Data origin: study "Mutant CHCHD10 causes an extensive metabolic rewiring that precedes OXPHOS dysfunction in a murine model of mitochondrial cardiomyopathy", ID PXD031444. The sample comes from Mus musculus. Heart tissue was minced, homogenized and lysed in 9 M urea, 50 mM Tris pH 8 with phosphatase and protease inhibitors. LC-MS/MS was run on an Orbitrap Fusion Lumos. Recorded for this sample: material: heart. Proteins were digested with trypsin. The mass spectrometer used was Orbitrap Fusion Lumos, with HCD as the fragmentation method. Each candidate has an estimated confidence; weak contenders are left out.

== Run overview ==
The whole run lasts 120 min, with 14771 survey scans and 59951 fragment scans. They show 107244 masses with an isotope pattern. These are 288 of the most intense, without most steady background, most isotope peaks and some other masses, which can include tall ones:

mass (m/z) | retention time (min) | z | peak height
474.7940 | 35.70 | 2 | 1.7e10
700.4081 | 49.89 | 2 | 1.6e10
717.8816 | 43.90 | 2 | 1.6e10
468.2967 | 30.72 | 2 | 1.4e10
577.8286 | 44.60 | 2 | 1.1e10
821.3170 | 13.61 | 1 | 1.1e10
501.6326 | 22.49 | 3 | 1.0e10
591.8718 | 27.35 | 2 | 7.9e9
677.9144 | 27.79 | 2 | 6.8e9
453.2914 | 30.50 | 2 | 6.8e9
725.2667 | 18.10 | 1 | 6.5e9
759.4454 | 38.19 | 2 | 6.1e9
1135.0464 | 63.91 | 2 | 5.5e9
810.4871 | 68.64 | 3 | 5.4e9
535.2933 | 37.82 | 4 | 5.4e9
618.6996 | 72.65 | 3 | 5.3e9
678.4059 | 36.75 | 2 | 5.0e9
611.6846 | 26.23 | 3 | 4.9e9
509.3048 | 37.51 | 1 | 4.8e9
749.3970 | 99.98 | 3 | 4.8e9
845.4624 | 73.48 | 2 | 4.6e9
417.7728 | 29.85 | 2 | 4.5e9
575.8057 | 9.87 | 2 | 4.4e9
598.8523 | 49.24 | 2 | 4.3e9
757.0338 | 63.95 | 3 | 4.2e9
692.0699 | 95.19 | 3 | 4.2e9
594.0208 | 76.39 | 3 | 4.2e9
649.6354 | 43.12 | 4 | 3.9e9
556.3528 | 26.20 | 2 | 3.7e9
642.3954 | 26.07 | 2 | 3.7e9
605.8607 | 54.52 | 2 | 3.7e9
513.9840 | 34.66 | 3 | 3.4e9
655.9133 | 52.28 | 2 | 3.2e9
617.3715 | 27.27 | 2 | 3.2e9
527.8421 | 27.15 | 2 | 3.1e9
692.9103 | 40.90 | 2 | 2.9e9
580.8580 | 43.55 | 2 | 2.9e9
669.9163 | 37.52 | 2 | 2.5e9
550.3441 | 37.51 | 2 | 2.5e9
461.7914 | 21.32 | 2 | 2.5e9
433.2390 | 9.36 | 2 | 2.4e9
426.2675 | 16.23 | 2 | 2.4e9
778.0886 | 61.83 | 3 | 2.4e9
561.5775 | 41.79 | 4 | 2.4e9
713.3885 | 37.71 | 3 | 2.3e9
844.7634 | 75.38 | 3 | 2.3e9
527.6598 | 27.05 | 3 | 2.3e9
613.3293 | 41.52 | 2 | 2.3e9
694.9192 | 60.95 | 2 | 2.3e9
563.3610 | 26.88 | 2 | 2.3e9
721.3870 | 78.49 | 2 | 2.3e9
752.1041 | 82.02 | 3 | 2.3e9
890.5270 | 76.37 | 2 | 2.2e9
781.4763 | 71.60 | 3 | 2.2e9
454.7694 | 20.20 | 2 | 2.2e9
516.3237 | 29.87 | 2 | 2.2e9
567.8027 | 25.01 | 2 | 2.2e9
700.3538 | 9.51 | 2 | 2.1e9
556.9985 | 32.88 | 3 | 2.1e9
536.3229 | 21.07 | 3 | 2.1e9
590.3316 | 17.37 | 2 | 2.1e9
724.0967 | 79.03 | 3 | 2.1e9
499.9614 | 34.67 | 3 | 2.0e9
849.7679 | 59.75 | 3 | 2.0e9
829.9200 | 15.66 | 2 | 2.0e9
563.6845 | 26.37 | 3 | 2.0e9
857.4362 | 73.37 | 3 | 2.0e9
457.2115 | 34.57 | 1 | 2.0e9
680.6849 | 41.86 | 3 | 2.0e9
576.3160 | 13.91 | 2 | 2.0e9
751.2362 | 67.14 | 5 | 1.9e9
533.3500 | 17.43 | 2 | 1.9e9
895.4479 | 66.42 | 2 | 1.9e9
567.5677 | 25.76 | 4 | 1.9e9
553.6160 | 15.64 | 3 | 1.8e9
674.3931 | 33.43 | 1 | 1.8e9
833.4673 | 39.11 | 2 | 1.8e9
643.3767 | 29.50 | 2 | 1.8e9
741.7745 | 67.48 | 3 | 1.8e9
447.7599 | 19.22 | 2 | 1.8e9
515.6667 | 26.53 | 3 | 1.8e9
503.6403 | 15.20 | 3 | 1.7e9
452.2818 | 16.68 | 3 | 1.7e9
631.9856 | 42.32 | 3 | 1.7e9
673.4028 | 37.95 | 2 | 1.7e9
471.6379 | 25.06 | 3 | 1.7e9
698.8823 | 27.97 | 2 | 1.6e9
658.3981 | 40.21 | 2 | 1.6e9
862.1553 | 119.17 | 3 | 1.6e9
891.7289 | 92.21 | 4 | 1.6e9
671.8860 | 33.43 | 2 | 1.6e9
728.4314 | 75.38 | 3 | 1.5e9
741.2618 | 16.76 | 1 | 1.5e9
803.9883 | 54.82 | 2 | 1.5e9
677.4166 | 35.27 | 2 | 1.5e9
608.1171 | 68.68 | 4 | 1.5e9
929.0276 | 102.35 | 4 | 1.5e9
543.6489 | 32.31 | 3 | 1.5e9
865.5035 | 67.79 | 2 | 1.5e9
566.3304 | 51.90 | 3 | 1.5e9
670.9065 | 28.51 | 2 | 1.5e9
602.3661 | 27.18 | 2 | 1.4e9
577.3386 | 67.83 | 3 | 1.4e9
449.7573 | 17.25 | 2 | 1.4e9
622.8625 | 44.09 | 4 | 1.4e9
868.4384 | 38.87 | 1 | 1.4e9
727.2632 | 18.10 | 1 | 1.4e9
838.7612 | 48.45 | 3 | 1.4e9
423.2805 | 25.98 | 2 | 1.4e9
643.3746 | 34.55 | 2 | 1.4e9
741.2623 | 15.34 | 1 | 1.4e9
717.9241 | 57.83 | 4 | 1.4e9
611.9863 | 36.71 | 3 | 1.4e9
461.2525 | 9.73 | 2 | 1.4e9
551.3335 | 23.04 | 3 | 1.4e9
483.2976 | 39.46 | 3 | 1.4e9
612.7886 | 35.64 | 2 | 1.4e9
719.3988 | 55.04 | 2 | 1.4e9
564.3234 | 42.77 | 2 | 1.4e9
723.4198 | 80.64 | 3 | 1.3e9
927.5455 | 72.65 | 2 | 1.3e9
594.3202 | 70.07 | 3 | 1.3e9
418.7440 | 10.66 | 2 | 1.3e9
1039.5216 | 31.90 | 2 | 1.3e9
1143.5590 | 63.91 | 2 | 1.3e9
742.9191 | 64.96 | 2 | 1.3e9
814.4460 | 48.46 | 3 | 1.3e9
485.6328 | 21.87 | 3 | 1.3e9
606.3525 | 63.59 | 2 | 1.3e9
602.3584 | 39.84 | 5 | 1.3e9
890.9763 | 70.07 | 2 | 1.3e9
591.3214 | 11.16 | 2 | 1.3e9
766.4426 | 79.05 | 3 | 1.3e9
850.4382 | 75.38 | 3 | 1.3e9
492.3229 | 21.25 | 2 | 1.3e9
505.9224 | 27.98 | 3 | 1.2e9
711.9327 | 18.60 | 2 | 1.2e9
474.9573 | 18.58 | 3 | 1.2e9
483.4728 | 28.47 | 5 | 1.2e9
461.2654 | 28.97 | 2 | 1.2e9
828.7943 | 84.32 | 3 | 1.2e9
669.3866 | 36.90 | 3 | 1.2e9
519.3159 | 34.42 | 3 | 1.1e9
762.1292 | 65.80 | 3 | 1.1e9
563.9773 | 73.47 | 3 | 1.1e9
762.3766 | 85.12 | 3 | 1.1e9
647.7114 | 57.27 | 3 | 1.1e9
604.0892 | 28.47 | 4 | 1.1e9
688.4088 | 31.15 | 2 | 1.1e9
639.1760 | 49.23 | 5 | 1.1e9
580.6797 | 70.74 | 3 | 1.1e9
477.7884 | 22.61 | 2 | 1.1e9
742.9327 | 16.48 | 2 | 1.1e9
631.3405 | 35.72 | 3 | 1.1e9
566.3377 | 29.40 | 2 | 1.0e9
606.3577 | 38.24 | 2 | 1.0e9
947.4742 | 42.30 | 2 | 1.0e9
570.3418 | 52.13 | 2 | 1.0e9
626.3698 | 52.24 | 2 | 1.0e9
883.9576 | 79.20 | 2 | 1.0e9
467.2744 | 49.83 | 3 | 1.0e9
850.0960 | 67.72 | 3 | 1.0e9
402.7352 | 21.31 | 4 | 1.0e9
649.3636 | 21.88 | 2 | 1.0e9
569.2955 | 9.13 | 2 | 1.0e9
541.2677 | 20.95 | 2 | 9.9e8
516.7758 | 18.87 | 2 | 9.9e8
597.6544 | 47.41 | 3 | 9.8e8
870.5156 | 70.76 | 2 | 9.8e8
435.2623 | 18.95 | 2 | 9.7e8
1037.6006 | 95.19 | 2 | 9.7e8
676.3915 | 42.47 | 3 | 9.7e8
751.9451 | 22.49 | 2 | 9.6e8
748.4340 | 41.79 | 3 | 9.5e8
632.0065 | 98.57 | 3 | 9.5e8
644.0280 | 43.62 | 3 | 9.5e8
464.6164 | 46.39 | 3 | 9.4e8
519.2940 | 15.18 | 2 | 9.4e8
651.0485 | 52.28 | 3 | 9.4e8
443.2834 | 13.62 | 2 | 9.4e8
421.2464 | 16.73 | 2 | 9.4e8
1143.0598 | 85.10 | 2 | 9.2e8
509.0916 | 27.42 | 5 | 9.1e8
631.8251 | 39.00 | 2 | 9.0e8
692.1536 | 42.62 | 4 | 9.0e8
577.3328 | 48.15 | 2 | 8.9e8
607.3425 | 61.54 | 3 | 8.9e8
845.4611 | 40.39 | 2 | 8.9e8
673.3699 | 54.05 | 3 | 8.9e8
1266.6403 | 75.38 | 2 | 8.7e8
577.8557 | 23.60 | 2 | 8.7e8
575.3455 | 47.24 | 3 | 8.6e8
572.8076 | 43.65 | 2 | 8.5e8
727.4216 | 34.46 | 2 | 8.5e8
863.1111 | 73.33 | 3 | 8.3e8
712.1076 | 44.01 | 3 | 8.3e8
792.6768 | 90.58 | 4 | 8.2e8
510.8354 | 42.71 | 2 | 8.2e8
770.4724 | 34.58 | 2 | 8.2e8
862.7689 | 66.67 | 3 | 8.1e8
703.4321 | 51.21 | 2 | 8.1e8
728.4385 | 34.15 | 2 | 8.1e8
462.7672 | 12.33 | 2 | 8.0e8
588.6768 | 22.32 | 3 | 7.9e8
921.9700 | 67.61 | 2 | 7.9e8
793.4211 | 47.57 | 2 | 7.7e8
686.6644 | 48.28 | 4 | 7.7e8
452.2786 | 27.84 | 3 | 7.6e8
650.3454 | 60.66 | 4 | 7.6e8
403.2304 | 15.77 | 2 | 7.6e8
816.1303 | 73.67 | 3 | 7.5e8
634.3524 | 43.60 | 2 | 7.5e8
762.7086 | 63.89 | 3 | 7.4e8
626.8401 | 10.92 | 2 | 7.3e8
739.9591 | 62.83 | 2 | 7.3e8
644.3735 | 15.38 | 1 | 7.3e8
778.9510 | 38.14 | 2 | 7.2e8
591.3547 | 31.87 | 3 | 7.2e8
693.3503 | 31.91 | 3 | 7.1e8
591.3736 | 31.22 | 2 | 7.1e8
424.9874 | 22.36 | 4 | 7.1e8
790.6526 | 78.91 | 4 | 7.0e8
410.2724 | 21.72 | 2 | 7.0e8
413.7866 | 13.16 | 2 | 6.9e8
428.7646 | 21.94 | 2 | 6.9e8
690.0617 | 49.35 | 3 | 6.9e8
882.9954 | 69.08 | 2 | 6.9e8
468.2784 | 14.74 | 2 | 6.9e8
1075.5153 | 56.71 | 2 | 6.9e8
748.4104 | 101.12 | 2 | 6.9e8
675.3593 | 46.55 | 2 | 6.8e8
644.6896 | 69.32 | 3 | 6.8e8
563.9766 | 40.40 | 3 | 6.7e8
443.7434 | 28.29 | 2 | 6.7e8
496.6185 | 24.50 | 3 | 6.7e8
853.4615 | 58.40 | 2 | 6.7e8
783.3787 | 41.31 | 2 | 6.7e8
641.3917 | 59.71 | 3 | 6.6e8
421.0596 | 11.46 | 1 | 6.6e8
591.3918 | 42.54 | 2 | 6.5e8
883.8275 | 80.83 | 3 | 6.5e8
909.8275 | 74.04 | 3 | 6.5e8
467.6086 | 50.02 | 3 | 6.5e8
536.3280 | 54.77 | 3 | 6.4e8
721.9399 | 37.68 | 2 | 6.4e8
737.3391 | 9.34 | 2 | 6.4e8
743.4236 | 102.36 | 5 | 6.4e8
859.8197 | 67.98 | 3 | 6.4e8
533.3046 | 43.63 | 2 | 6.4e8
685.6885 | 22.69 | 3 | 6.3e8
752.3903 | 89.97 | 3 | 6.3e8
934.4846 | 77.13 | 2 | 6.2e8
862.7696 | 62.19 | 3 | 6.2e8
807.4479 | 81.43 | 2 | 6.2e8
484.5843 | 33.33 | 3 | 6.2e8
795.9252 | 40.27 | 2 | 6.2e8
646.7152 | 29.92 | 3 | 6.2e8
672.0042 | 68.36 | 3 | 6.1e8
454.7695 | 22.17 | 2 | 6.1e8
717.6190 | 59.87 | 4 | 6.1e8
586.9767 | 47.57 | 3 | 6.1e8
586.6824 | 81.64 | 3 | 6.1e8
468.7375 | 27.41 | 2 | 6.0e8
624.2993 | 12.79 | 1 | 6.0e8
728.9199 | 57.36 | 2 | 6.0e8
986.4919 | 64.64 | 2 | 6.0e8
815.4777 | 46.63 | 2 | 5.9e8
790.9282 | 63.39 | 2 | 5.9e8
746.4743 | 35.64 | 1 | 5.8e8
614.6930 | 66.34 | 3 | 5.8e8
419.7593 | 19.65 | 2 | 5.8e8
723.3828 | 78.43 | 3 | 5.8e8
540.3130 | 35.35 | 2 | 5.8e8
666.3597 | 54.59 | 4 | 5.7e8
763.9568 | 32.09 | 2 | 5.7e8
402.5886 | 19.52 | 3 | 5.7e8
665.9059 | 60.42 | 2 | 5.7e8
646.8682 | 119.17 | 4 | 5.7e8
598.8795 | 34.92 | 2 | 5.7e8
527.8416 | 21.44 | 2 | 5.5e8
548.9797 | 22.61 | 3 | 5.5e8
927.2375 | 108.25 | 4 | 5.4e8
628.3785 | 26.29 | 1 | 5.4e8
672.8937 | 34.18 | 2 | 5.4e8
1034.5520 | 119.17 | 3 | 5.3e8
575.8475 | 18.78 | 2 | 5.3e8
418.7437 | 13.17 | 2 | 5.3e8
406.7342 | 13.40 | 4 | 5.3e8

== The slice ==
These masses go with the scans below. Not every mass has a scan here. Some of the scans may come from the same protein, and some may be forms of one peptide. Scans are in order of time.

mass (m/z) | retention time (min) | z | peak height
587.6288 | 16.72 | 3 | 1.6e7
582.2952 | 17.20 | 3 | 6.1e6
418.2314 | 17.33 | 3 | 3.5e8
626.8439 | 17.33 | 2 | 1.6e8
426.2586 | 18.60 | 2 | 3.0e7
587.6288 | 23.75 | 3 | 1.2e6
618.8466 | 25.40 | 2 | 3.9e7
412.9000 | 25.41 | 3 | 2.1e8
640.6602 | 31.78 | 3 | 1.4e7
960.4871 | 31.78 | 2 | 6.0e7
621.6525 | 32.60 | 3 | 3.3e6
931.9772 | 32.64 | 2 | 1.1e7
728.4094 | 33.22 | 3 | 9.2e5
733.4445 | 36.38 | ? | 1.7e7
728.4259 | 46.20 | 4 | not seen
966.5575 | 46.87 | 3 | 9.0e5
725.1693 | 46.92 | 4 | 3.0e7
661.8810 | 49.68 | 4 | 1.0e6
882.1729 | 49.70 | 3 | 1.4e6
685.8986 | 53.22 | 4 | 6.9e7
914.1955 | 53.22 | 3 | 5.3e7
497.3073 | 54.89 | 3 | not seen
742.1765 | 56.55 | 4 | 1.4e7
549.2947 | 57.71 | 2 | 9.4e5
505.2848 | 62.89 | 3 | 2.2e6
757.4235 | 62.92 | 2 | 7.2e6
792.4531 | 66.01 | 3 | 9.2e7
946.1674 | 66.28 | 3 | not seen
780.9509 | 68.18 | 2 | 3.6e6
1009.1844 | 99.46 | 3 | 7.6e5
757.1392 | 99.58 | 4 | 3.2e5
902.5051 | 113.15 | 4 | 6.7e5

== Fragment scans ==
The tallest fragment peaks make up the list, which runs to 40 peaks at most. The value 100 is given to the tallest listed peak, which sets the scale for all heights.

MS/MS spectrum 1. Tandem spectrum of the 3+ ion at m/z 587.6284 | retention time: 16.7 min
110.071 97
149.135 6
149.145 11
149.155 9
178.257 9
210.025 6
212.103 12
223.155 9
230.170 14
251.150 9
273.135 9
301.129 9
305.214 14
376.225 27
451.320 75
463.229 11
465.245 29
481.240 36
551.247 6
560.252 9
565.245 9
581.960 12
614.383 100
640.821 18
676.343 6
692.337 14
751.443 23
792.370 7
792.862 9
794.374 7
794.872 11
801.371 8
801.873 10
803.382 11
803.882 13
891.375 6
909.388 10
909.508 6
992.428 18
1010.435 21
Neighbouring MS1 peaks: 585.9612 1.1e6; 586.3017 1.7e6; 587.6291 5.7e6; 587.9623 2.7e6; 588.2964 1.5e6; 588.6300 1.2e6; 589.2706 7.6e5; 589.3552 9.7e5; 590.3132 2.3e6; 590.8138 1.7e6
Fragment ions: y1+ +K[+304.2071] = 451.320; y2+ +Y = 614.383; y3+ +H = 751.443; y3++ = 376.225; y5+ +GT = 909.508; b1+ +[+304.2071]-C[+57.0215] = 465.245; b3+ +P[+15.9949]N = 692.337; b5+ +C[+57.0215]G = 909.388; b6+ +T = 1010.435; b5-H2O+ = 891.375; b6-H2O+ = 992.428; b7-H2O++ = 565.245; int HY-CO = 273.135; int HY = 301.129; immonium H = 110.071; intact tag = 305.214
Rank 1: [+304.2071]-C[+57.0215]P[+15.9949]NC[+57.0215]GTHYK[+304.2071] [leaning, 75%]
Source protein: Cytochrome c oxidase subunit 5B, mitochondrial (Cox5b, P19536), if the peptide is right

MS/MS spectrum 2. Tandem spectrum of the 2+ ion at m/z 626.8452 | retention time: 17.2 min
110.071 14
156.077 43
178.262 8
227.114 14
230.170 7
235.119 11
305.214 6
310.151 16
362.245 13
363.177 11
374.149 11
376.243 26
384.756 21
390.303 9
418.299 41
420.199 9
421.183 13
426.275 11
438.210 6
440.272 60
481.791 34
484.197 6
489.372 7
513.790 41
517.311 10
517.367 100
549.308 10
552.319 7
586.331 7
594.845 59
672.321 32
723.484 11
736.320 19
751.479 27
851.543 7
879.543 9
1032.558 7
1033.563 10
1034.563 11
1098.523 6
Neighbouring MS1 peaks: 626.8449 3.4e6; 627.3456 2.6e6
Fragment ions: y1+ +H = 156.077; y2+ +A = 227.114; y3+ +M[+15.9949] = 374.149; y6+ +PHQ = 736.320; b1+ +[+304.2071]-L = 418.299; b2+ +V = 517.367; b4+ +PH = 751.479; b4++ = 376.243; b5+ +Q = 879.543; b5++ = 440.272; b6++ +M[+15.9949] = 513.790; b7++ +A = 549.308; y3-CH4SO+ = 310.151; y4-CH4SO+ = 438.210; y4-H2O+ = 484.197; y6-CH4SO+ = 672.321; a1+ = 390.303; a2+ = 489.372; a4+ = 723.484; a5+ = 851.543; prec-CH4SO++ = 594.845; int PH = 235.119; int PHQ = 363.177; immonium H = 110.071; intact tag = 305.214
Rank 1: [+304.2071]-LVPHQM[+15.9949]AH [confident, 99%]
Source protein: Cytochrome c oxidase subunit 5B, mitochondrial (Cox5b, P19536)

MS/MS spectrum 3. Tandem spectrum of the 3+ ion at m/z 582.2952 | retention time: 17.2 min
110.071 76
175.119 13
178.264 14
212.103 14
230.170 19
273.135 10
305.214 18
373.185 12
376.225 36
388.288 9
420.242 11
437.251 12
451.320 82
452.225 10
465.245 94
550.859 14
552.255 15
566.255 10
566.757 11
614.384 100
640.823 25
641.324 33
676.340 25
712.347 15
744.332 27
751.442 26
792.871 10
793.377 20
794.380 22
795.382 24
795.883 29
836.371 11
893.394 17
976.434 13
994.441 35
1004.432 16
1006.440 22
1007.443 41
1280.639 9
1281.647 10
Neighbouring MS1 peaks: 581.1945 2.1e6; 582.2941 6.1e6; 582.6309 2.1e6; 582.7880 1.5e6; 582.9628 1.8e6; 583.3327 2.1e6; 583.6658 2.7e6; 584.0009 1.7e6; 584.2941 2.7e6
Fragment ions: y1+ +K[+304.2071] = 451.320; y2+ +Y = 614.384; y3+ +H = 751.442; y3++ = 376.225; y8+ = 1280.639; y8++ = 640.823; b1+ +[+304.2071]-C[+57.0215] = 465.245; b3+ +PN = 676.340; b4+ +C[+57.0215] = 836.371; b5+ +G = 893.394; b6+ +T = 994.441; b7++ +H = 566.255; b6-H2O+ = 976.434; a1+ = 437.251; int PN = 212.103; immonium H = 110.071; intact tag = 305.214; b7++ iso1 = 566.757; y8++ iso1 = 641.324; y8+ iso1 = 1281.647
Rank 1: [+304.2071]-C[+57.0215]PNC[+57.0215]GTHYK[+304.2071] [confident, 99%]
Source protein: Cytochrome c oxidase subunit 5B, mitochondrial (Cox5b, P19536)

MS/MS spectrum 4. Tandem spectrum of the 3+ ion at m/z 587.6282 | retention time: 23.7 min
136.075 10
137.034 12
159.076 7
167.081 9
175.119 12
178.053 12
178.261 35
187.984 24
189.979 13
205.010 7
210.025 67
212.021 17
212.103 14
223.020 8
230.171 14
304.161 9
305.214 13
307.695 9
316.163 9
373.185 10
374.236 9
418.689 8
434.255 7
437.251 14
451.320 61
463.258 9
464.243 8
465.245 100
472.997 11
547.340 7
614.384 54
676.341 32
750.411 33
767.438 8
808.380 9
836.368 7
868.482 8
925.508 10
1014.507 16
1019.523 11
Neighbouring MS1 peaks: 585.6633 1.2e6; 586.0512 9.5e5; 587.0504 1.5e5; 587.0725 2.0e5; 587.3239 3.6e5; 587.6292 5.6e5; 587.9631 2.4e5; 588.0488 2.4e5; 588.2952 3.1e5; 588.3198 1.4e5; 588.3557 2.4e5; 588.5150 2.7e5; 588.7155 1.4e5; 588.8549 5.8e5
Compared with scan 3, the neutral mass is about 16.00 Da heavier. The peaks in common include that scan's b1+, b3+, b4+, y1+ and y2+. Moved by the same mass: scan 3's y3+ to 767.438.
Fragment ions: y1+ +K[+304.2071] = 451.320; y2+ +Y = 614.384; y2++ = 307.695; y3+ +H[+15.9949] = 767.438; y4+ +T = 868.482; y5+ +G = 925.508; y5++ = 463.258; b1+ +[+304.2071]-C[+57.0215] = 465.245; b3+ +PN = 676.341; b4+ +C[+57.0215] = 836.368; y3-NH3+ = 750.411; a1+ = 437.251; a4+ = 808.380; int GT = 159.076; int PN = 212.103; immonium Y = 136.075; intact tag = 305.214
Rank 1: [+304.2071]-C[+57.0215]PNC[+57.0215]GTH[+15.9949]YK[+304.2071] [fairly confident, 90%]
Source protein: Cytochrome c oxidase subunit 5B, mitochondrial (Cox5b, P19536)

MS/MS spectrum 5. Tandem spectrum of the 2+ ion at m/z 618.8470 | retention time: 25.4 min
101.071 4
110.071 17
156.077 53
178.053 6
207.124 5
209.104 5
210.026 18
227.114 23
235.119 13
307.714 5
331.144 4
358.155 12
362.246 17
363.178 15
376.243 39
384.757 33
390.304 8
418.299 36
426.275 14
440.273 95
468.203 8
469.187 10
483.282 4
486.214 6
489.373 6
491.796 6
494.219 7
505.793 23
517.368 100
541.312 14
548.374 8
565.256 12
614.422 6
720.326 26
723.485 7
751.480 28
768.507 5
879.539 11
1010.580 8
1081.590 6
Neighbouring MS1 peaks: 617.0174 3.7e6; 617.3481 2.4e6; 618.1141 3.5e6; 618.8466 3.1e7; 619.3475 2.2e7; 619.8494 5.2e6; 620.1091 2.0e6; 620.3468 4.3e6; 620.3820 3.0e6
Against scan 2, this peptide measures about 16.00 Da lighter. The peaks in common include scan 2's b1+, b2+, b4+, b4++, b5+, b5++, y1+ and y2+. Shifted by that mass, divided by the ion's charge: scan 2's b6++ to 505.793, b7++ to 541.312, y3+ to 358.155, y6+ to 720.326.
Fragment ions: y1+ +H = 156.077; y2+ +A = 227.114; y3+ +M = 358.155; y4+ +Q = 486.214; y6+ +PH = 720.326; b1+ +[+304.2071]-L = 418.299; b2+ +V = 517.368; b3+ +P = 614.422; b4+ +H = 751.480; b4++ = 376.243; b5+ +Q = 879.539; b5++ = 440.273; b6+ +M = 1010.580; b6++ = 505.793; b7++ +A = 541.312; y2-H2O+ = 209.104; y4-H2O+ = 468.203; y4-NH3+ = 469.187; a1+ = 390.304; a2+ = 489.373; a4+ = 723.485; int PH-CO = 207.124; int PH = 235.119; int QMA = 331.144; int PHQ = 363.178; int PHQM = 494.219; int PHQMA = 565.256; immonium Q = 101.071; immonium H = 110.071
Rank 1: [+304.2071]-LVPHQMAH [confident, 99%]
Source protein: Cytochrome c oxidase subunit 5B, mitochondrial (Cox5b, P19536)

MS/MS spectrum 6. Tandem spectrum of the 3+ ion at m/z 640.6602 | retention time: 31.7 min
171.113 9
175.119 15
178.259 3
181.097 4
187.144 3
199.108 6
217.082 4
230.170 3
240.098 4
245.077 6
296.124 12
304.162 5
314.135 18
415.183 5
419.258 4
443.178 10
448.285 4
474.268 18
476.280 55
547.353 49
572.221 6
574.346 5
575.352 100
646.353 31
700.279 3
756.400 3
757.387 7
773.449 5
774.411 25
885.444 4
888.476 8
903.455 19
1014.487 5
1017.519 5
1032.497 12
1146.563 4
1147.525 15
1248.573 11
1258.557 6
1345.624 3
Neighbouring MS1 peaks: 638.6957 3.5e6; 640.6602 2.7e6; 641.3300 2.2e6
Fragment ions: y1+ +R = 175.119; y2+ +E = 304.162; y4+ +GL = 474.268; y6+ +AT = 646.353; y7+ +Q = 774.411; y8+ +E = 903.455; y9+ +E = 1032.497; y10+ +D = 1147.525; y11+ +T = 1248.573; y12+ +P = 1345.624; b2+ +[+304.2071]-GG = 419.258; b3+ +G = 476.280; b4+ +V = 575.352; b6+ +PT = 773.449; b7+ +D = 888.476; b8+ +E = 1017.519; b9+ +E = 1146.563; y7-H2O+ = 756.400; y7-NH3+ = 757.387; y8-H2O+ = 885.444; y9-H2O+ = 1014.487; a3+ = 448.285; a4+ = 547.353; int GL = 171.113; int PT-H2O = 181.097; int PT = 199.108; int TD = 217.082; int DE = 245.077; int PTD-H2O = 296.124; int PTD = 314.135; int PTDE = 443.178; int PTDEE = 572.221; int PTDEEQ = 700.279
Rank 1: [+304.2071]-GGGVPTDEEQATGLER [confident, 99%]
Source protein: Cytochrome c oxidase subunit 5B, mitochondrial (Cox5b, P19536)

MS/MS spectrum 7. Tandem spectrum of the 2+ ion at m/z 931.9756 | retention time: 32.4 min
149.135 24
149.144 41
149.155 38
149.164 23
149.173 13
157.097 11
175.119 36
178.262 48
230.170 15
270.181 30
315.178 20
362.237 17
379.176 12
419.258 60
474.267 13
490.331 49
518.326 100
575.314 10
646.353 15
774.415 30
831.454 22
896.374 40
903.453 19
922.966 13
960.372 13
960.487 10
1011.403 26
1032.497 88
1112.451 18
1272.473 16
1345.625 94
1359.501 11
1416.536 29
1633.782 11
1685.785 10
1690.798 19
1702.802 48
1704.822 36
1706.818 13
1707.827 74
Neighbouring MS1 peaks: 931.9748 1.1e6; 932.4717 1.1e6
Against scan 6, this peptide measures about 57.02 Da lighter. The peaks in common include scan 6's b2+, y1+, y4+, y6+, y7+, y8+, y9+ and y12+. Shifted by that mass: scan 6's b4+ to 518.326 (b3+ here), b7+ to 831.454 (b6+ here).
Fragment ions: y1+ +R = 175.119; y4+ +GLE = 474.267; y5+ +T = 575.314; y6+ +A = 646.353; y7+ +Q = 774.415; y8+ +E = 903.453; y9+ +E = 1032.497; y12+ +PTD = 1345.625; b1+ +[+304.2071]-G = 362.237; b2+ +G = 419.258; b3+ +V = 518.326; b6+ +PTD = 831.454; a3+ = 490.331; prec-H2O++ = 922.966; int GV = 157.097
Rank 1: [+304.2071]-GGVPTDEEQATGLER [confident, 99%]
Source protein: Cytochrome c oxidase subunit 5B, mitochondrial (Cox5b, P19536)

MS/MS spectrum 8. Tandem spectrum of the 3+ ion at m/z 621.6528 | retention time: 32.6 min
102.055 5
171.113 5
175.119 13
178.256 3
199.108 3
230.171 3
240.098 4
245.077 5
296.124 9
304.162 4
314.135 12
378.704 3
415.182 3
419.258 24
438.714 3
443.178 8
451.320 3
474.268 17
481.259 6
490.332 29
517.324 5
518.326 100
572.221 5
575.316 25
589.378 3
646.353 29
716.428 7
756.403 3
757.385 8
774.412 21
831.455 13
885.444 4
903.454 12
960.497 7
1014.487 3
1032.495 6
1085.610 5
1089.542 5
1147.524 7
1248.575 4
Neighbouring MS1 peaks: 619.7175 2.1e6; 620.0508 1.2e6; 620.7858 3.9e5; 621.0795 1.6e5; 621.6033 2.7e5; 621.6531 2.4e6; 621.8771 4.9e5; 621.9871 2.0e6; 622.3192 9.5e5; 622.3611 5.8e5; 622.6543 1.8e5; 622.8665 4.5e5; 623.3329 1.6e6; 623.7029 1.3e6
The same neutral mass as scan 7, at another charge and at about the same time. Recurring here: that scan's b6+, y1+, y4+, y5+, y6+, y7+, y8+ and y9+.
Fragment ions: y1+ +R = 175.119; y2+ +E = 304.162; y4+ +GL = 474.268; y5+ +T = 575.316; y6+ +A = 646.353; y7+ +Q = 774.412; y8+ +E = 903.454; y9+ +E = 1032.495; y10+ +D = 1147.524; y11+ +T = 1248.575; b2+ +[+304.2071]-GG = 419.258; b3+ +V = 518.326; b5+ +PT = 716.428; b6+ +D = 831.455; b7+ +E = 960.497; b8+ +E = 1089.542; y7-H2O+ = 756.403; y7-NH3+ = 757.385; y7-H2O++ = 378.704; y8-H2O+ = 885.444; y9-H2O+ = 1014.487; a3+ = 490.332; int GL = 171.113; int PT = 199.108; int DE = 245.077; int PTD-H2O = 296.124; int PTD = 314.135; int PTDE = 443.178; int PTDEE = 572.221; immonium E = 102.055
Rank 1: [+304.2071]-GGVPTDEEQATGLER [confident, 99%]
Source protein: Cytochrome c oxidase subunit 5B, mitochondrial (Cox5b, P19536)

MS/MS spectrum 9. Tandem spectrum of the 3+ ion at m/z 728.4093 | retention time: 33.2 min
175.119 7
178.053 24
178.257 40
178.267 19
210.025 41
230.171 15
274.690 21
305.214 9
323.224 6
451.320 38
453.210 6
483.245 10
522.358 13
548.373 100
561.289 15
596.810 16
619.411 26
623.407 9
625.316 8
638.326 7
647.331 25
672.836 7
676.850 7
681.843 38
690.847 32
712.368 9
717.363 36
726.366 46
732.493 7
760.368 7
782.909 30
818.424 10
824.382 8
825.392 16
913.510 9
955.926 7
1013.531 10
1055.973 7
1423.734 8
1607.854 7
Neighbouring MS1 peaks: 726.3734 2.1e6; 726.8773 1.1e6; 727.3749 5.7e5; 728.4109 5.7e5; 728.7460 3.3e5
Fragment ions: y1+ +K[+304.2071] = 451.320; y2+ +P = 548.373; y2++ = 274.690; y3+ +A = 619.411; y4+ +L = 732.493; b6++ = 483.245; b8++ +VG = 561.289; b9++ +A = 596.810; b10++ +T = 647.331; b11++ +S = 690.847; b12++ +A = 726.366; b13++ +L = 782.909; b14++ +A = 818.424; b10-H2O++ = 638.326; b11-H2O++ = 681.843; b12-H2O++ = 717.363; intact tag = 305.214
Rank 1: [+304.2071]-RC[+57.0215]TGGEVGATSALAPK[+304.2071] [confident, 99%]
Source protein: Large ribosomal subunit protein uL11 (Rpl12, P35979)

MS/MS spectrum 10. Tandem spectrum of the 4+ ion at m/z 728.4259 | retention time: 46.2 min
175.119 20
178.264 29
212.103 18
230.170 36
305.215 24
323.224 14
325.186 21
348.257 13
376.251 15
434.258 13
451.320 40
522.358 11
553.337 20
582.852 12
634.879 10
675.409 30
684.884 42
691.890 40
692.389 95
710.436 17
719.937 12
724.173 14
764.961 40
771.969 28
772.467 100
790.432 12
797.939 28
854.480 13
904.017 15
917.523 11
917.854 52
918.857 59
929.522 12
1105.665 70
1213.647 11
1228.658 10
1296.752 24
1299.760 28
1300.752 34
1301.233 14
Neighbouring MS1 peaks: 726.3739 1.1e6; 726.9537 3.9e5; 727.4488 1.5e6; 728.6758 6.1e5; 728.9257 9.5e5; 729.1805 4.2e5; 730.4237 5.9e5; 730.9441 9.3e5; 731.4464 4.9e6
Fragment ions: y1+ +R = 175.119; y7+ = 1105.665; y7++ = 553.337; y11++ = 764.961; b1+ +[+304.2071]-A = 376.251; b5+ = 692.389; b8++ +K[+304.2071]ED[+14.0157] = 691.890; a1+ = 348.257; prec-NH3++++ = 724.173; int PNL = 325.186; intact tag = 305.215
Rank 1: [+304.2071]-AASGTK[+304.2071]ED[+14.0157]PNLVPSISNK[+304.2071]R [doubtful, 20%] or [+304.2071]-AASGTK[+304.2071]E[+14.0157]DPNLVPSISNK[+304.2071]R [doubtful, 15%]
The doubt is over which residue is modified.
Source protein: Cytochrome c oxidase subunit 5B, mitochondrial (Cox5b, P19536), if the peptide is right

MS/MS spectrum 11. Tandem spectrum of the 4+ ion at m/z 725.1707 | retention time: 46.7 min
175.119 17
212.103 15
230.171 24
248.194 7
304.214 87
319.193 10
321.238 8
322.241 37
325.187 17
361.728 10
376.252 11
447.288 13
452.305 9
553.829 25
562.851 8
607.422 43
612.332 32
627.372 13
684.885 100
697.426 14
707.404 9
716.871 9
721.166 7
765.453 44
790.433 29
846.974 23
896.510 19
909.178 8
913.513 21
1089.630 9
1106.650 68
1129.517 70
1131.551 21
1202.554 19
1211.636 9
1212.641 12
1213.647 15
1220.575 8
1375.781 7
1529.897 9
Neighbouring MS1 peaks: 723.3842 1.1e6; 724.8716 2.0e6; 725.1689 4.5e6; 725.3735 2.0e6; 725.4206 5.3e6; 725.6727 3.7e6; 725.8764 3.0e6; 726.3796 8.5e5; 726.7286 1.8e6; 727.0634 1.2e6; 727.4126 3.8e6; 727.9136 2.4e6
Fragment ions: y1+ +R = 175.119; y2+ +K[+304.2071] = 607.422; y2++ = 304.214; y3++ +N[+0.9840] = 361.728; y7+ = 1106.650; y7++ = 553.829; y11+ = 1529.897; y11++ = 765.453; b1+ +[+304.2071]-A = 376.252; b2+ +A = 447.288; b6++ = 562.851; b7++ +E = 627.372; b8++ +D = 684.885; b10++ +PN = 790.433; b11++ +L = 846.974; b12++ +V = 896.510; y7-NH3+ = 1089.630; int PN = 212.103; int PNL = 325.187
Rank 1: [+304.2071]-AASGTK[+304.2071]EDPNLVPSISN[+0.9840]K[+304.2071]R [confident, 99%]
Source protein: Cytochrome c oxidase subunit 5B, mitochondrial (Cox5b, P19536)

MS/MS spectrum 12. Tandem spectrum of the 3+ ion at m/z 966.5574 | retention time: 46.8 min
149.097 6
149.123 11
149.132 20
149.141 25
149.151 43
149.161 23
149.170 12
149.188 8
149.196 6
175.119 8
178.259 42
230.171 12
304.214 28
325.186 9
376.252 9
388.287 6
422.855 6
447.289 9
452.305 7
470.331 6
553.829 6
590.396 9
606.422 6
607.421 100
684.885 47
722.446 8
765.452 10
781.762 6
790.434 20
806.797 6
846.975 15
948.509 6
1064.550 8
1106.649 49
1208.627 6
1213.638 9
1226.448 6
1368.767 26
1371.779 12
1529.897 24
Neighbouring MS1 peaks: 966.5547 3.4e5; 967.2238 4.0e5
Same neutral mass as scan 11, in a different charge state and at about the same time. Recurring here: that scan's b11++, y1+, y2+, y2++, y7+, y7++, y11+ and y11++.
Fragment ions: y1+ +R = 175.119; y2+ +K[+304.2071] = 607.421; y2++ = 304.214; y3+ +N[+0.9840] = 722.446; y7+ = 1106.649; y7++ = 553.829; y11+ = 1529.897; y11++ = 765.452; b1+ +[+304.2071]-A = 376.252; b2+ +A = 447.289; b8+ = 1368.767; b8++ = 684.885; b10++ +PN = 790.434; b11++ +L = 846.975; y2-NH3+ = 590.396; int PNL = 325.186
Rank 1: [+304.2071]-AASGTK[+304.2071]EDPNLVPSISN[+0.9840]K[+304.2071]R [confident, 99%]
Source protein: Cytochrome c oxidase subunit 5B, mitochondrial (Cox5b, P19536)

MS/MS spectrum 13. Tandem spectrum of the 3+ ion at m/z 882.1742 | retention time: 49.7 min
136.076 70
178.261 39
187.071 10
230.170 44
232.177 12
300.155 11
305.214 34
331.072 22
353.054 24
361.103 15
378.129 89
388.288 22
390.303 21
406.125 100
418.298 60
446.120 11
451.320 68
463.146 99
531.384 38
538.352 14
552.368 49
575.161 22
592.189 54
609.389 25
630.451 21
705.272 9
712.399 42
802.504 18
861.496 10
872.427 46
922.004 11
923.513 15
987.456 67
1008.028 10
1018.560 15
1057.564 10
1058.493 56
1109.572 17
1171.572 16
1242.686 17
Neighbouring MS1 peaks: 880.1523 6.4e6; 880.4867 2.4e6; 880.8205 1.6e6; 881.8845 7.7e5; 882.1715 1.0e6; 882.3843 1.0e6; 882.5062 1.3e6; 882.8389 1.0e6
Fragment ions: y1+ +K[+304.2071] = 451.320; y2+ +S = 538.352; y3+ +A = 609.389; y6+ +AQD = 923.513; y8+ +GE = 1109.572; y12++ = 922.004; y14++ +GD = 1008.028; y15++ +V = 1057.564; b1+ +[+304.2071]-I = 418.298; b2+ +I = 531.384; b3+ +V = 630.451; b5+ +GD = 802.504; b11++ = 861.496; b14++ +AQD = 1018.560; a1+ = 390.303; intact tag = 305.214
Rank 1: [+304.2071]-IIVGDATEK[+304.2071]GEAQDASK[+304.2071] [confident, 99%]
Source protein: Splicing factor 45 (Rbm17, Q8JZX4)

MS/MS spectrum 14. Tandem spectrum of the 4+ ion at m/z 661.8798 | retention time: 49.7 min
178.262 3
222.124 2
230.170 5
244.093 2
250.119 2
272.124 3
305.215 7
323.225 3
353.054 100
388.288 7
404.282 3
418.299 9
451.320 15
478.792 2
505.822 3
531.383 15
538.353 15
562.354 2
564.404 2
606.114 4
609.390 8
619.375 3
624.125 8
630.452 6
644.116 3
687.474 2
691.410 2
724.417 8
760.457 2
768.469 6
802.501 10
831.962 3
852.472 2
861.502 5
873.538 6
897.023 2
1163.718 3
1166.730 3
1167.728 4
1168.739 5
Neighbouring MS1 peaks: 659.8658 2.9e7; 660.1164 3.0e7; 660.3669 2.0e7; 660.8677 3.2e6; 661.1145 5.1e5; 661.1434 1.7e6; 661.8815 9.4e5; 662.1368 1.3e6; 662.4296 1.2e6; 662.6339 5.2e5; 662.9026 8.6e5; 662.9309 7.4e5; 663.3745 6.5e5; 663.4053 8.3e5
Same neutral mass as scan 13, in a different charge state and at about the same time. Shared peaks include that scan's b1+, b2+, b3+, b5+, b11++, y1+, y2+ and y3+.
Fragment ions: y1+ +K[+304.2071] = 451.320; y2+ +S = 538.353; y3+ +A = 609.390; y4+ +D = 724.417; y5+ +Q = 852.472; b1+ +[+304.2071]-I = 418.299; b2+ +I = 531.383; b3+ +V = 630.452; b4+ +G = 687.474; b5+ +D = 802.501; b6+ +A = 873.538; b9++ +TEK[+304.2071] = 768.469; b11++ +GE = 861.502; b12++ +A = 897.023; int GDA = 244.093; int VGD = 272.124; int EK[+304.2071]G = 619.375; intact tag = 305.215
Rank 1: [+304.2071]-IIVGDATEK[+304.2071]GEAQDASK[+304.2071] [confident, 99%]
Source protein: Splicing factor 45 (Rbm17, Q8JZX4)

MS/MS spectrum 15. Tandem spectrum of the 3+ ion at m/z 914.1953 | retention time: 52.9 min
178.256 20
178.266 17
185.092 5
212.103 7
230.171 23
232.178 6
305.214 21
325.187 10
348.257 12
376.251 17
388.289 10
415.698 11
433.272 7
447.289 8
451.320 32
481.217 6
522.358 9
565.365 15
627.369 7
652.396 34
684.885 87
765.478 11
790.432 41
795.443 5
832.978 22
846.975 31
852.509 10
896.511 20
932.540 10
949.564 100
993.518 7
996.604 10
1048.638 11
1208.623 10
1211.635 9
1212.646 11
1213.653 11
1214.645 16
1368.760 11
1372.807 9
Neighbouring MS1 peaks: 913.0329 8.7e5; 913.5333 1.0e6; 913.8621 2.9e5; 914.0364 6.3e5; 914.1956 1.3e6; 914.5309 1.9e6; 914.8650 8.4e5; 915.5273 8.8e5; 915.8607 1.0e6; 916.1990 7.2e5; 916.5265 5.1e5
Compared with scan 12, this peptide measures about 157.09 Da lighter. Shared peaks include that scan's b1+, b2+, b8+, b8++, b10++ and b11++. Shifted by that mass: scan 12's y3+ to 565.365 (y2+ here), y7+ to 949.564 (y6+ here), y11+ to 1372.807 (y10+ here).
Fragment ions: y1+ +K[+304.2071] = 451.320; y2+ +N = 565.365; y3+ +S = 652.396; y4+ +I = 765.478; y5+ +S = 852.509; y6+ +P = 949.564; y7+ +V = 1048.638; y10+ +PNL = 1372.807; b1+ +[+304.2071]-A = 376.251; b2+ +A = 447.289; b7++ = 627.369; b8+ +D = 1368.760; b8++ = 684.885; b10++ +PN = 790.432; b11++ +L = 846.975; b12++ +V = 896.511; y6-NH3+ = 932.540; a1+ = 348.257; int PS = 185.092; int PN = 212.103; int PNL = 325.187; intact tag = 305.214
Rank 1: [+304.2071]-AASGTK[+304.2071]EDPNLVPSISNK[+304.2071] [confident, 99%]
Source protein: Cytochrome c oxidase subunit 5B, mitochondrial (Cox5b, P19536)

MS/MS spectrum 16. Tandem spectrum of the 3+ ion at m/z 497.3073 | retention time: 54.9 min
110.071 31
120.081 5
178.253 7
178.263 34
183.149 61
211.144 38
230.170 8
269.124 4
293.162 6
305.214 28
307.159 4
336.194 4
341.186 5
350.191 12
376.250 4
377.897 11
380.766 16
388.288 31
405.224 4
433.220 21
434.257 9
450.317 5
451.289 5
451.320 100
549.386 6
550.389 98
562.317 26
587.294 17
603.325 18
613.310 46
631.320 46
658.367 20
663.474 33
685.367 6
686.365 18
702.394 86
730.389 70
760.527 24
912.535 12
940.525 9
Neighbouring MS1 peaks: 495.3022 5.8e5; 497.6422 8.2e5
Fragment ions: y1+ +K[+304.2071] = 451.320; y2+ +V = 550.389; y3+ +L = 663.474; y4+ +P = 760.527; y4++ = 380.766; b3+ +REF = 433.220; b5+ +PT = 631.320; b6+ +V = 730.389; b8+ +PL = 940.525; b2-NH3+ = 269.124; b5-H2O+ = 613.310; b5-H2O++ = 307.159; a3+ = 405.224; a5+ = 603.325; a6+ = 702.394; a8+ = 912.535; int PL-CO = 183.149; int PL = 211.144; immonium F = 120.081; intact tag = 305.214
Rank 1: REFPTVPLVK[+304.2071] [confident, 99%]
Source protein: UTP--glucose-1-phosphate uridylyltransferase (Ugp2, Q91ZJ5)

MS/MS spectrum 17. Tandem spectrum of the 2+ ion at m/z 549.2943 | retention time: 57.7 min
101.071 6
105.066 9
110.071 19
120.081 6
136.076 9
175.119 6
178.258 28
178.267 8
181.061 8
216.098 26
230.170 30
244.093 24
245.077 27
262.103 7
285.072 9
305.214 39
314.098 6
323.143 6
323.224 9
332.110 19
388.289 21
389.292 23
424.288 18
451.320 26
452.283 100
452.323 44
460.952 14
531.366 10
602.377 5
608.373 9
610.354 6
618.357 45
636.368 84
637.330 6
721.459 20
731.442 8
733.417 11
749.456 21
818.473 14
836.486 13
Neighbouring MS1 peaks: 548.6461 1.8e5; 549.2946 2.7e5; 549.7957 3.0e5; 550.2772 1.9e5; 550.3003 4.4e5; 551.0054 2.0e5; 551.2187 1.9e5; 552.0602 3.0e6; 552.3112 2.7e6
Fragment ions: y2+ +QD = 262.103; b1+ +[+304.2071]-F = 452.283; b3+ +PS = 636.368; b4+ +I = 749.456; b5+ +S = 836.486; y2-H2O+ = 244.093; y2-NH3+ = 245.077; y3-NH3+ = 332.110; b3-H2O+ = 618.357; b4-H2O+ = 731.442; b5-H2O+ = 818.473; a1+ = 424.288; a3+ = 608.373; a4+ = 721.459; int SQ = 216.098; immonium Q = 101.071; immonium F = 120.081; intact tag = 305.214
Rank 1: [+304.2071]-FPSISQD [fairly confident, 85%]
Source protein: CTP synthase 1 (Ctps1, P70698) (or a close relative)

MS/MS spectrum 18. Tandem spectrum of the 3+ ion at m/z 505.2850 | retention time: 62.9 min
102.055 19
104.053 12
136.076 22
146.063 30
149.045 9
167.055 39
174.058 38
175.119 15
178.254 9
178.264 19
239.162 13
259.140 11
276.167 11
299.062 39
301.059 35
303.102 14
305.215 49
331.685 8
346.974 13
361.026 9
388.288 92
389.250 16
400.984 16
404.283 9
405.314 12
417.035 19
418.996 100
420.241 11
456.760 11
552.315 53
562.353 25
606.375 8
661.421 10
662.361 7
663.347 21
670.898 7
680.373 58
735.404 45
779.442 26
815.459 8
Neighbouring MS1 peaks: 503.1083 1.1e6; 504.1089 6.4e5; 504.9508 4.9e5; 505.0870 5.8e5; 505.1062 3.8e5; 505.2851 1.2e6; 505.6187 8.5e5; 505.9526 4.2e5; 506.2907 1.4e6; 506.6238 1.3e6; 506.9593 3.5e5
Fragment ions: y1+ +R = 175.119; y2+ +T = 276.167; y3+ +L = 389.250; y4+ +Y = 552.315; y5+ +Q = 680.373; y6+ +V = 779.442; y7++ +K[+304.2071] = 606.375; y8++ +E = 670.898; b1+ +[+42.0106]-M = 174.058; b2+ +E = 303.102; b3+ +K[+304.2071] = 735.404; y2-NH3+ = 259.140; y5-H2O+ = 662.361; y5-NH3+ = 663.347; y5-H2O++ = 331.685; a1+ = 146.063; int EK[+304.2071] = 562.353; int EK[+304.2071]V = 661.421; immonium E = 102.055; immonium M = 104.053; immonium Y = 136.076; intact tag = 305.215
Rank 1: [+42.0106]-MEK[+304.2071]VQYLTR [confident, 99%]
Source protein: Phospholamban (Pln, P61014)

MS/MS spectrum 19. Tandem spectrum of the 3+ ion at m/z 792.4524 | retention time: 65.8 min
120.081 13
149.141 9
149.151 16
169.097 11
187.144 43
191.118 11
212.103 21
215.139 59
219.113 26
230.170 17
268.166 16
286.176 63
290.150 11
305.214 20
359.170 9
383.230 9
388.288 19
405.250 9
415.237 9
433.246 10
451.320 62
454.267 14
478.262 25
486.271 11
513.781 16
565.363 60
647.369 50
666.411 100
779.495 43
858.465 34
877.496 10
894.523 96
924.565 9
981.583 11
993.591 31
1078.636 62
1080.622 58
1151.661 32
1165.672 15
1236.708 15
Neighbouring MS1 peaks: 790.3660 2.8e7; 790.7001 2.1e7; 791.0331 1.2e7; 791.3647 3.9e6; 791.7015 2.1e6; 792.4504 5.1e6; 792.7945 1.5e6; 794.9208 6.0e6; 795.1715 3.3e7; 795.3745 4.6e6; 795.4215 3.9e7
Fragment ions: y8+ = 924.565; y9+ +G = 981.583; y10+ +P = 1078.636; y11+ +S = 1165.672; y12+ +A = 1236.708; b4+ = 647.369; b6+ +PN = 858.465; y8-NH3++ = 454.267; intact tag = 305.214
Rank 1: [+304.2071]-SSPAPNPALASPGPAQLQLVR [fairly confident, 90%]
Source protein: KN motif and ankyrin repeat domain-containing protein 3 (Kank3, Q9Z1P7)

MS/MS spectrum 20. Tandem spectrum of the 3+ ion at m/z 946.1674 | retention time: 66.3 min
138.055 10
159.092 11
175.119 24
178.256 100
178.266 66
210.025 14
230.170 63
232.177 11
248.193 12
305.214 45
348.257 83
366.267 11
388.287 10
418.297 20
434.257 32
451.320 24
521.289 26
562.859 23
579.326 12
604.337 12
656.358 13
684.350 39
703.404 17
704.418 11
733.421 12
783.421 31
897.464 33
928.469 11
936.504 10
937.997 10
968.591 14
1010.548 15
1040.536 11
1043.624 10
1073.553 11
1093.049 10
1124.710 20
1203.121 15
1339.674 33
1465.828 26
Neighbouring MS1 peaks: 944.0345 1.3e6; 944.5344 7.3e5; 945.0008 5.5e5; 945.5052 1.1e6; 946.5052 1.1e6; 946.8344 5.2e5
Fragment ions: y1+ +R = 175.119; y4+ +QIY = 579.326; y6+ +K[+304.2071]L = 1124.710; y6++ = 562.859; y9+ +PED = 1465.828; y9++ = 733.421; b1+ +[+304.2071]-E = 434.257; b2+ +S = 521.289; b3+ +Y = 684.350; b4+ +V = 783.421; b5+ +N = 897.464; b6+ +L = 1010.548; a3+ = 656.358; intact tag = 305.214
Rank 1: [+304.2071]-ESYVNLC[+57.0215]SNPEDK[+304.2071]LQIYR [confident, 99%]
Source protein: Cullin-5 (Cul5, Q9D5V5)

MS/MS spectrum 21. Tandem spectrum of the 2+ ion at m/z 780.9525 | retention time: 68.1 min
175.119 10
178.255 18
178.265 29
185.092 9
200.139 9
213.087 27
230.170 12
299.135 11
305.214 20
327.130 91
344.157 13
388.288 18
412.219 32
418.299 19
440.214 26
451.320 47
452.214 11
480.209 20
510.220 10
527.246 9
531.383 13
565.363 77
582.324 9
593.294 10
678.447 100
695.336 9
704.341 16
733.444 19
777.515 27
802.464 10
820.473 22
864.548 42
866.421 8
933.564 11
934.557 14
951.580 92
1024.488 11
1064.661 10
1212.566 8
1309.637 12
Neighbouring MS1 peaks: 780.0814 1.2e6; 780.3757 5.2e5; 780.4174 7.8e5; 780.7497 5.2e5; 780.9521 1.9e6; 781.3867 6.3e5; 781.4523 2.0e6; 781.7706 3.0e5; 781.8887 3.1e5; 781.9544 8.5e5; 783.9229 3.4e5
Fragment ions: y1+ +K[+304.2071] = 451.320; y2+ +N = 565.363; y3+ +L = 678.447; y4+ +V = 777.515; y5+ +S = 864.548; y6+ +S = 951.580; y7+ +I = 1064.661; y6-H2O+ = 933.564; y6-NH3+ = 934.557; b5-NH3+ = 480.209; b6-NH3+ = 593.294; b9-NH3+ = 866.421; int PD-CO = 185.092; int PD = 213.087; int PDN = 327.130; int LPDN = 440.214; int PDNIS = 527.246; intact tag = 305.214
Rank 1: GLPDNISSVLNK[+304.2071] [confident, 99%]
Source protein: UTP--glucose-1-phosphate uridylyltransferase (Ugp2, Q91ZJ5)

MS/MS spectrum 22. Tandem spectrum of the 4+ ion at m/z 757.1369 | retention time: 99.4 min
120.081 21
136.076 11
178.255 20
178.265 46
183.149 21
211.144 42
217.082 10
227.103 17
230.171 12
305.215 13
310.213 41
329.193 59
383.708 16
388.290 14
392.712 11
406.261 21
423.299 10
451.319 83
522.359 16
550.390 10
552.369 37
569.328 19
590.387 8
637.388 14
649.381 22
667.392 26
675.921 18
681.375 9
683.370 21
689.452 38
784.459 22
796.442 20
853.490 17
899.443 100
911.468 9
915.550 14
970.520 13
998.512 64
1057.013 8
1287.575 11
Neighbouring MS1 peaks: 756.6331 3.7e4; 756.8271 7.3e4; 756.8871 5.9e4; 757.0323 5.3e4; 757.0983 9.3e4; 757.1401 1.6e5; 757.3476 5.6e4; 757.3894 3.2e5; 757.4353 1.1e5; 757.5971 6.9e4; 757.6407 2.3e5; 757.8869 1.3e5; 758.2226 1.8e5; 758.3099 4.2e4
Fragment ions: y1+ +K[+304.2071] = 451.319; y2+ +T = 552.369; y3+ +D = 667.392; y4+ +E = 796.442; y5+ +D = 911.468; b1+ +[+304.2071]-T = 406.261; b2+ +Y = 569.328; b3+ +N = 683.370; b5+ +TD = 899.443; b6+ +V = 998.512; y3-H2O+ = 649.381; a6+ = 970.520; int PL-CO = 183.149; int PL = 211.144; int TD = 217.082; int VPL = 310.213; int PLVL = 423.299; immonium F = 120.081; immonium Y = 136.076; intact tag = 305.215
Rank 1: [+304.2071]-TYNTDVPLVLMNSFNTDEDTK[+304.2071] [confident, 99%]
Source protein: UTP--glucose-1-phosphate uridylyltransferase (Ugp2, Q91ZJ5)

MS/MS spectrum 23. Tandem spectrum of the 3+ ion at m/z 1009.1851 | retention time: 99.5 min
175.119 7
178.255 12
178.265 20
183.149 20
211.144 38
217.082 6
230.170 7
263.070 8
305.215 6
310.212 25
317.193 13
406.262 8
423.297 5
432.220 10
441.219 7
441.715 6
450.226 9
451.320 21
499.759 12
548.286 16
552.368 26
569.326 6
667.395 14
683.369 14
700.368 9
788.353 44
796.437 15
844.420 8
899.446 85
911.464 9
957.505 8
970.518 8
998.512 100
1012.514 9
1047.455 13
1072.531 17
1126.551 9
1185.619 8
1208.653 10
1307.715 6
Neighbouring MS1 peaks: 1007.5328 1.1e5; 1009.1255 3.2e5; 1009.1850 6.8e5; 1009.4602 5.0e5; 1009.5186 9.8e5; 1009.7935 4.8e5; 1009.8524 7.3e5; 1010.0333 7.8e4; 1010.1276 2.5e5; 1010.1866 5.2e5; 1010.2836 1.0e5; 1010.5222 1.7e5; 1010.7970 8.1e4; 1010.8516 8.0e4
The same neutral mass as scan 22, in a different charge state and at about the same time. The peaks in common include scan 22's b3+, b5+, b6+, y1+, y2+, y3+, y4+ and y5+.
Fragment ions: y1+ +K[+304.2071] = 451.320; y2+ +T = 552.368; y3+ +D = 667.395; y4+ +E = 796.437; y5+ +D = 911.464; y6+ +T = 1012.514; y7+ +N = 1126.551; b1+ +[+304.2071]-T = 406.262; b2+ +Y = 569.326; b3+ +N = 683.369; b5+ +TD = 899.446; b6+ +V = 998.512; b8+ +PL = 1208.653; b9+ +V = 1307.715; a6+ = 970.518; int PL-CO = 183.149; int PL = 211.144; int TD = 217.082; int VPL = 310.212; int PLVL = 423.297; intact tag = 305.215
Rank 1: [+304.2071]-TYNTDVPLVLMNSFNTDEDTK[+304.2071] [confident, 99%]
Source protein: UTP--glucose-1-phosphate uridylyltransferase (Ugp2, Q91ZJ5)
Looks chimeric with: [+304.2071]-M[+15.9949]FTSGIDLMDM[+15.9949]ASELMQPSGDDAAR (3+), giving y1+ = 175.119; y3+ = 317.193; y4+ = 432.220; b3+ = 700.368; y8+ = 788.353; b5+ = 844.420; b6+ = 957.505; y10+ = 1047.455; b7+ = 1072.531; b8+ = 1185.619

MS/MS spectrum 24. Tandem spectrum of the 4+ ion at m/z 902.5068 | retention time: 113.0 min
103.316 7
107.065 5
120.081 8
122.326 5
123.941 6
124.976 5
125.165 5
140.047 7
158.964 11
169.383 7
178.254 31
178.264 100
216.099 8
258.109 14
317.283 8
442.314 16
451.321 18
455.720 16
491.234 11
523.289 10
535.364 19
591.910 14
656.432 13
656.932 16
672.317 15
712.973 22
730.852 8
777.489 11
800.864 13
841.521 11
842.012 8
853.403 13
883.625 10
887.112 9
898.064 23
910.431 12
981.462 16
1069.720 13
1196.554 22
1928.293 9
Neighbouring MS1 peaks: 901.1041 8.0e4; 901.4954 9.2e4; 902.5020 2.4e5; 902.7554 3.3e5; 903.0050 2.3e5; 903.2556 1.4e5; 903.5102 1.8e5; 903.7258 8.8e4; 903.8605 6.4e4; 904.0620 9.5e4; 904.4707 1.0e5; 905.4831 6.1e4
Fragment ions: y1+ +K[+304.2071] = 451.321; y2+ +K[+304.2071] = 883.625; y2++ = 442.314; y4+ +SV = 1069.720; y4++ = 535.364; y5++ +L = 591.910; y6++ +E = 656.432; y7++ +L = 712.973; y8++ +E = 777.489; y9++ +Q = 841.521; y10++ +L = 898.064; b2+ +[+304.2071]-AM[+15.9949] = 523.289; b5+ +SQD = 853.403; b6+ +G = 910.431; b7+ +A = 981.462; b9+ +SQ = 1196.554; int SQ = 216.099; int QE = 258.109; immonium F = 120.081; y6++ iso1 = 656.932
Rank 1: [+304.2071]-AM[+15.9949]SQDGASQFQEVILQELELSVK[+304.2071]K[+304.2071] [confident, 99%]
Source protein: UTP--glucose-1-phosphate uridylyltransferase (Ugp2, Q91ZJ5)

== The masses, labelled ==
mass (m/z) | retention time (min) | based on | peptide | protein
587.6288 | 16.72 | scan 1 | [+304.2071]-C[+57.0215]P[+15.9949]NC[+57.0215]GTHYK[+304.2071] (uncertain) | Cox5b, if the peptide is right
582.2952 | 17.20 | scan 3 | [+304.2071]-C[+57.0215]PNC[+57.0215]GTHYK[+304.2071] | Cox5b
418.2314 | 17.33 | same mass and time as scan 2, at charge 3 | [+304.2071]-LVPHQM[+15.9949]AH | Cox5b
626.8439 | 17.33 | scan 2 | [+304.2071]-LVPHQM[+15.9949]AH | Cox5b
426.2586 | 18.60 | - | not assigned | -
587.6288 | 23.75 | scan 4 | [+304.2071]-C[+57.0215]PNC[+57.0215]GTH[+15.9949]YK[+304.2071] | Cox5b
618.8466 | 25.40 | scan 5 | [+304.2071]-LVPHQMAH | Cox5b
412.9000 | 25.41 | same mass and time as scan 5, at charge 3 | [+304.2071]-LVPHQMAH | Cox5b
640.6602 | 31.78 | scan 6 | [+304.2071]-GGGVPTDEEQATGLER | Cox5b
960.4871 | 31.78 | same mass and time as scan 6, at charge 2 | [+304.2071]-GGGVPTDEEQATGLER | Cox5b
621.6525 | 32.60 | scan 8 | [+304.2071]-GGVPTDEEQATGLER | Cox5b
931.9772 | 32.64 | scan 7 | [+304.2071]-GGVPTDEEQATGLER | Cox5b
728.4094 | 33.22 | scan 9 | [+304.2071]-RC[+57.0215]TGGEVGATSALAPK[+304.2071] | Rpl12
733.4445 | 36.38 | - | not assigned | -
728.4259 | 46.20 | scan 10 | [+304.2071]-AASGTK[+304.2071]ED[+14.0157]PNLVPSISNK[+304.2071]R (only a guess) | Cox5b, if the peptide is right
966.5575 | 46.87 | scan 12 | [+304.2071]-AASGTK[+304.2071]EDPNLVPSISN[+0.9840]K[+304.2071]R | Cox5b
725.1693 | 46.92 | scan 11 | [+304.2071]-AASGTK[+304.2071]EDPNLVPSISN[+0.9840]K[+304.2071]R | Cox5b
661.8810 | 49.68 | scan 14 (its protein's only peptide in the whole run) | [+304.2071]-IIVGDATEK[+304.2071]GEAQDASK[+304.2071] | Rbm17 (rests on one peptide)
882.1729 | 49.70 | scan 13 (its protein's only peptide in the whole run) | [+304.2071]-IIVGDATEK[+304.2071]GEAQDASK[+304.2071] | Rbm17 (rests on one peptide)
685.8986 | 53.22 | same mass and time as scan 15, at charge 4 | [+304.2071]-AASGTK[+304.2071]EDPNLVPSISNK[+304.2071] | Cox5b
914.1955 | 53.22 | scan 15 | [+304.2071]-AASGTK[+304.2071]EDPNLVPSISNK[+304.2071] | Cox5b
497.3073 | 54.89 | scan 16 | REFPTVPLVK[+304.2071] | Ugp2
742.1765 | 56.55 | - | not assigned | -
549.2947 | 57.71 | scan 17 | [+304.2071]-FPSISQD | Ctps1 (or a close relative)
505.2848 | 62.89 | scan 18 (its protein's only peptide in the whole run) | [+42.0106]-MEK[+304.2071]VQYLTR | Pln (rests on one peptide)
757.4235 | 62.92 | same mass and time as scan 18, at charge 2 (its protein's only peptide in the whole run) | [+42.0106]-MEK[+304.2071]VQYLTR | Pln (rests on one peptide)
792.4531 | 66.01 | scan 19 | [+304.2071]-SSPAPNPALASPGPAQLQLVR | Kank3
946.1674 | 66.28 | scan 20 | [+304.2071]-ESYVNLC[+57.0215]SNPEDK[+304.2071]LQIYR | Cul5
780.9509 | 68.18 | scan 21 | GLPDNISSVLNK[+304.2071] | Ugp2
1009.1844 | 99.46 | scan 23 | [+304.2071]-TYNTDVPLVLMNSFNTDEDTK[+304.2071] | Ugp2
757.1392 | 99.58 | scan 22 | [+304.2071]-TYNTDVPLVLMNSFNTDEDTK[+304.2071] | Ugp2
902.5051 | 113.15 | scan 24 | [+304.2071]-AM[+15.9949]SQDGASQFQEVILQELELSVK[+304.2071]K[+304.2071] | Ugp2

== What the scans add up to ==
- Scans 2, 3, 4, 5, 6, 7, 8, 11, 12 and 15: 6 peptides of Cytochrome c oxidase subunit 5B, mitochondrial (Cox5b, P19536). These scans cover residues 33-48, 68-86 and 112-128 of its 128 residues. Scans 1 and 10 may belong here too.
- Scans 16, 21, 22, 23 and 24: 4 peptides of UTP--glucose-1-phosphate uridylyltransferase (Ugp2, Q91ZJ5). These scans cover residues 11-34, 96-107, 152-172 and 422-431 of its 508 residues.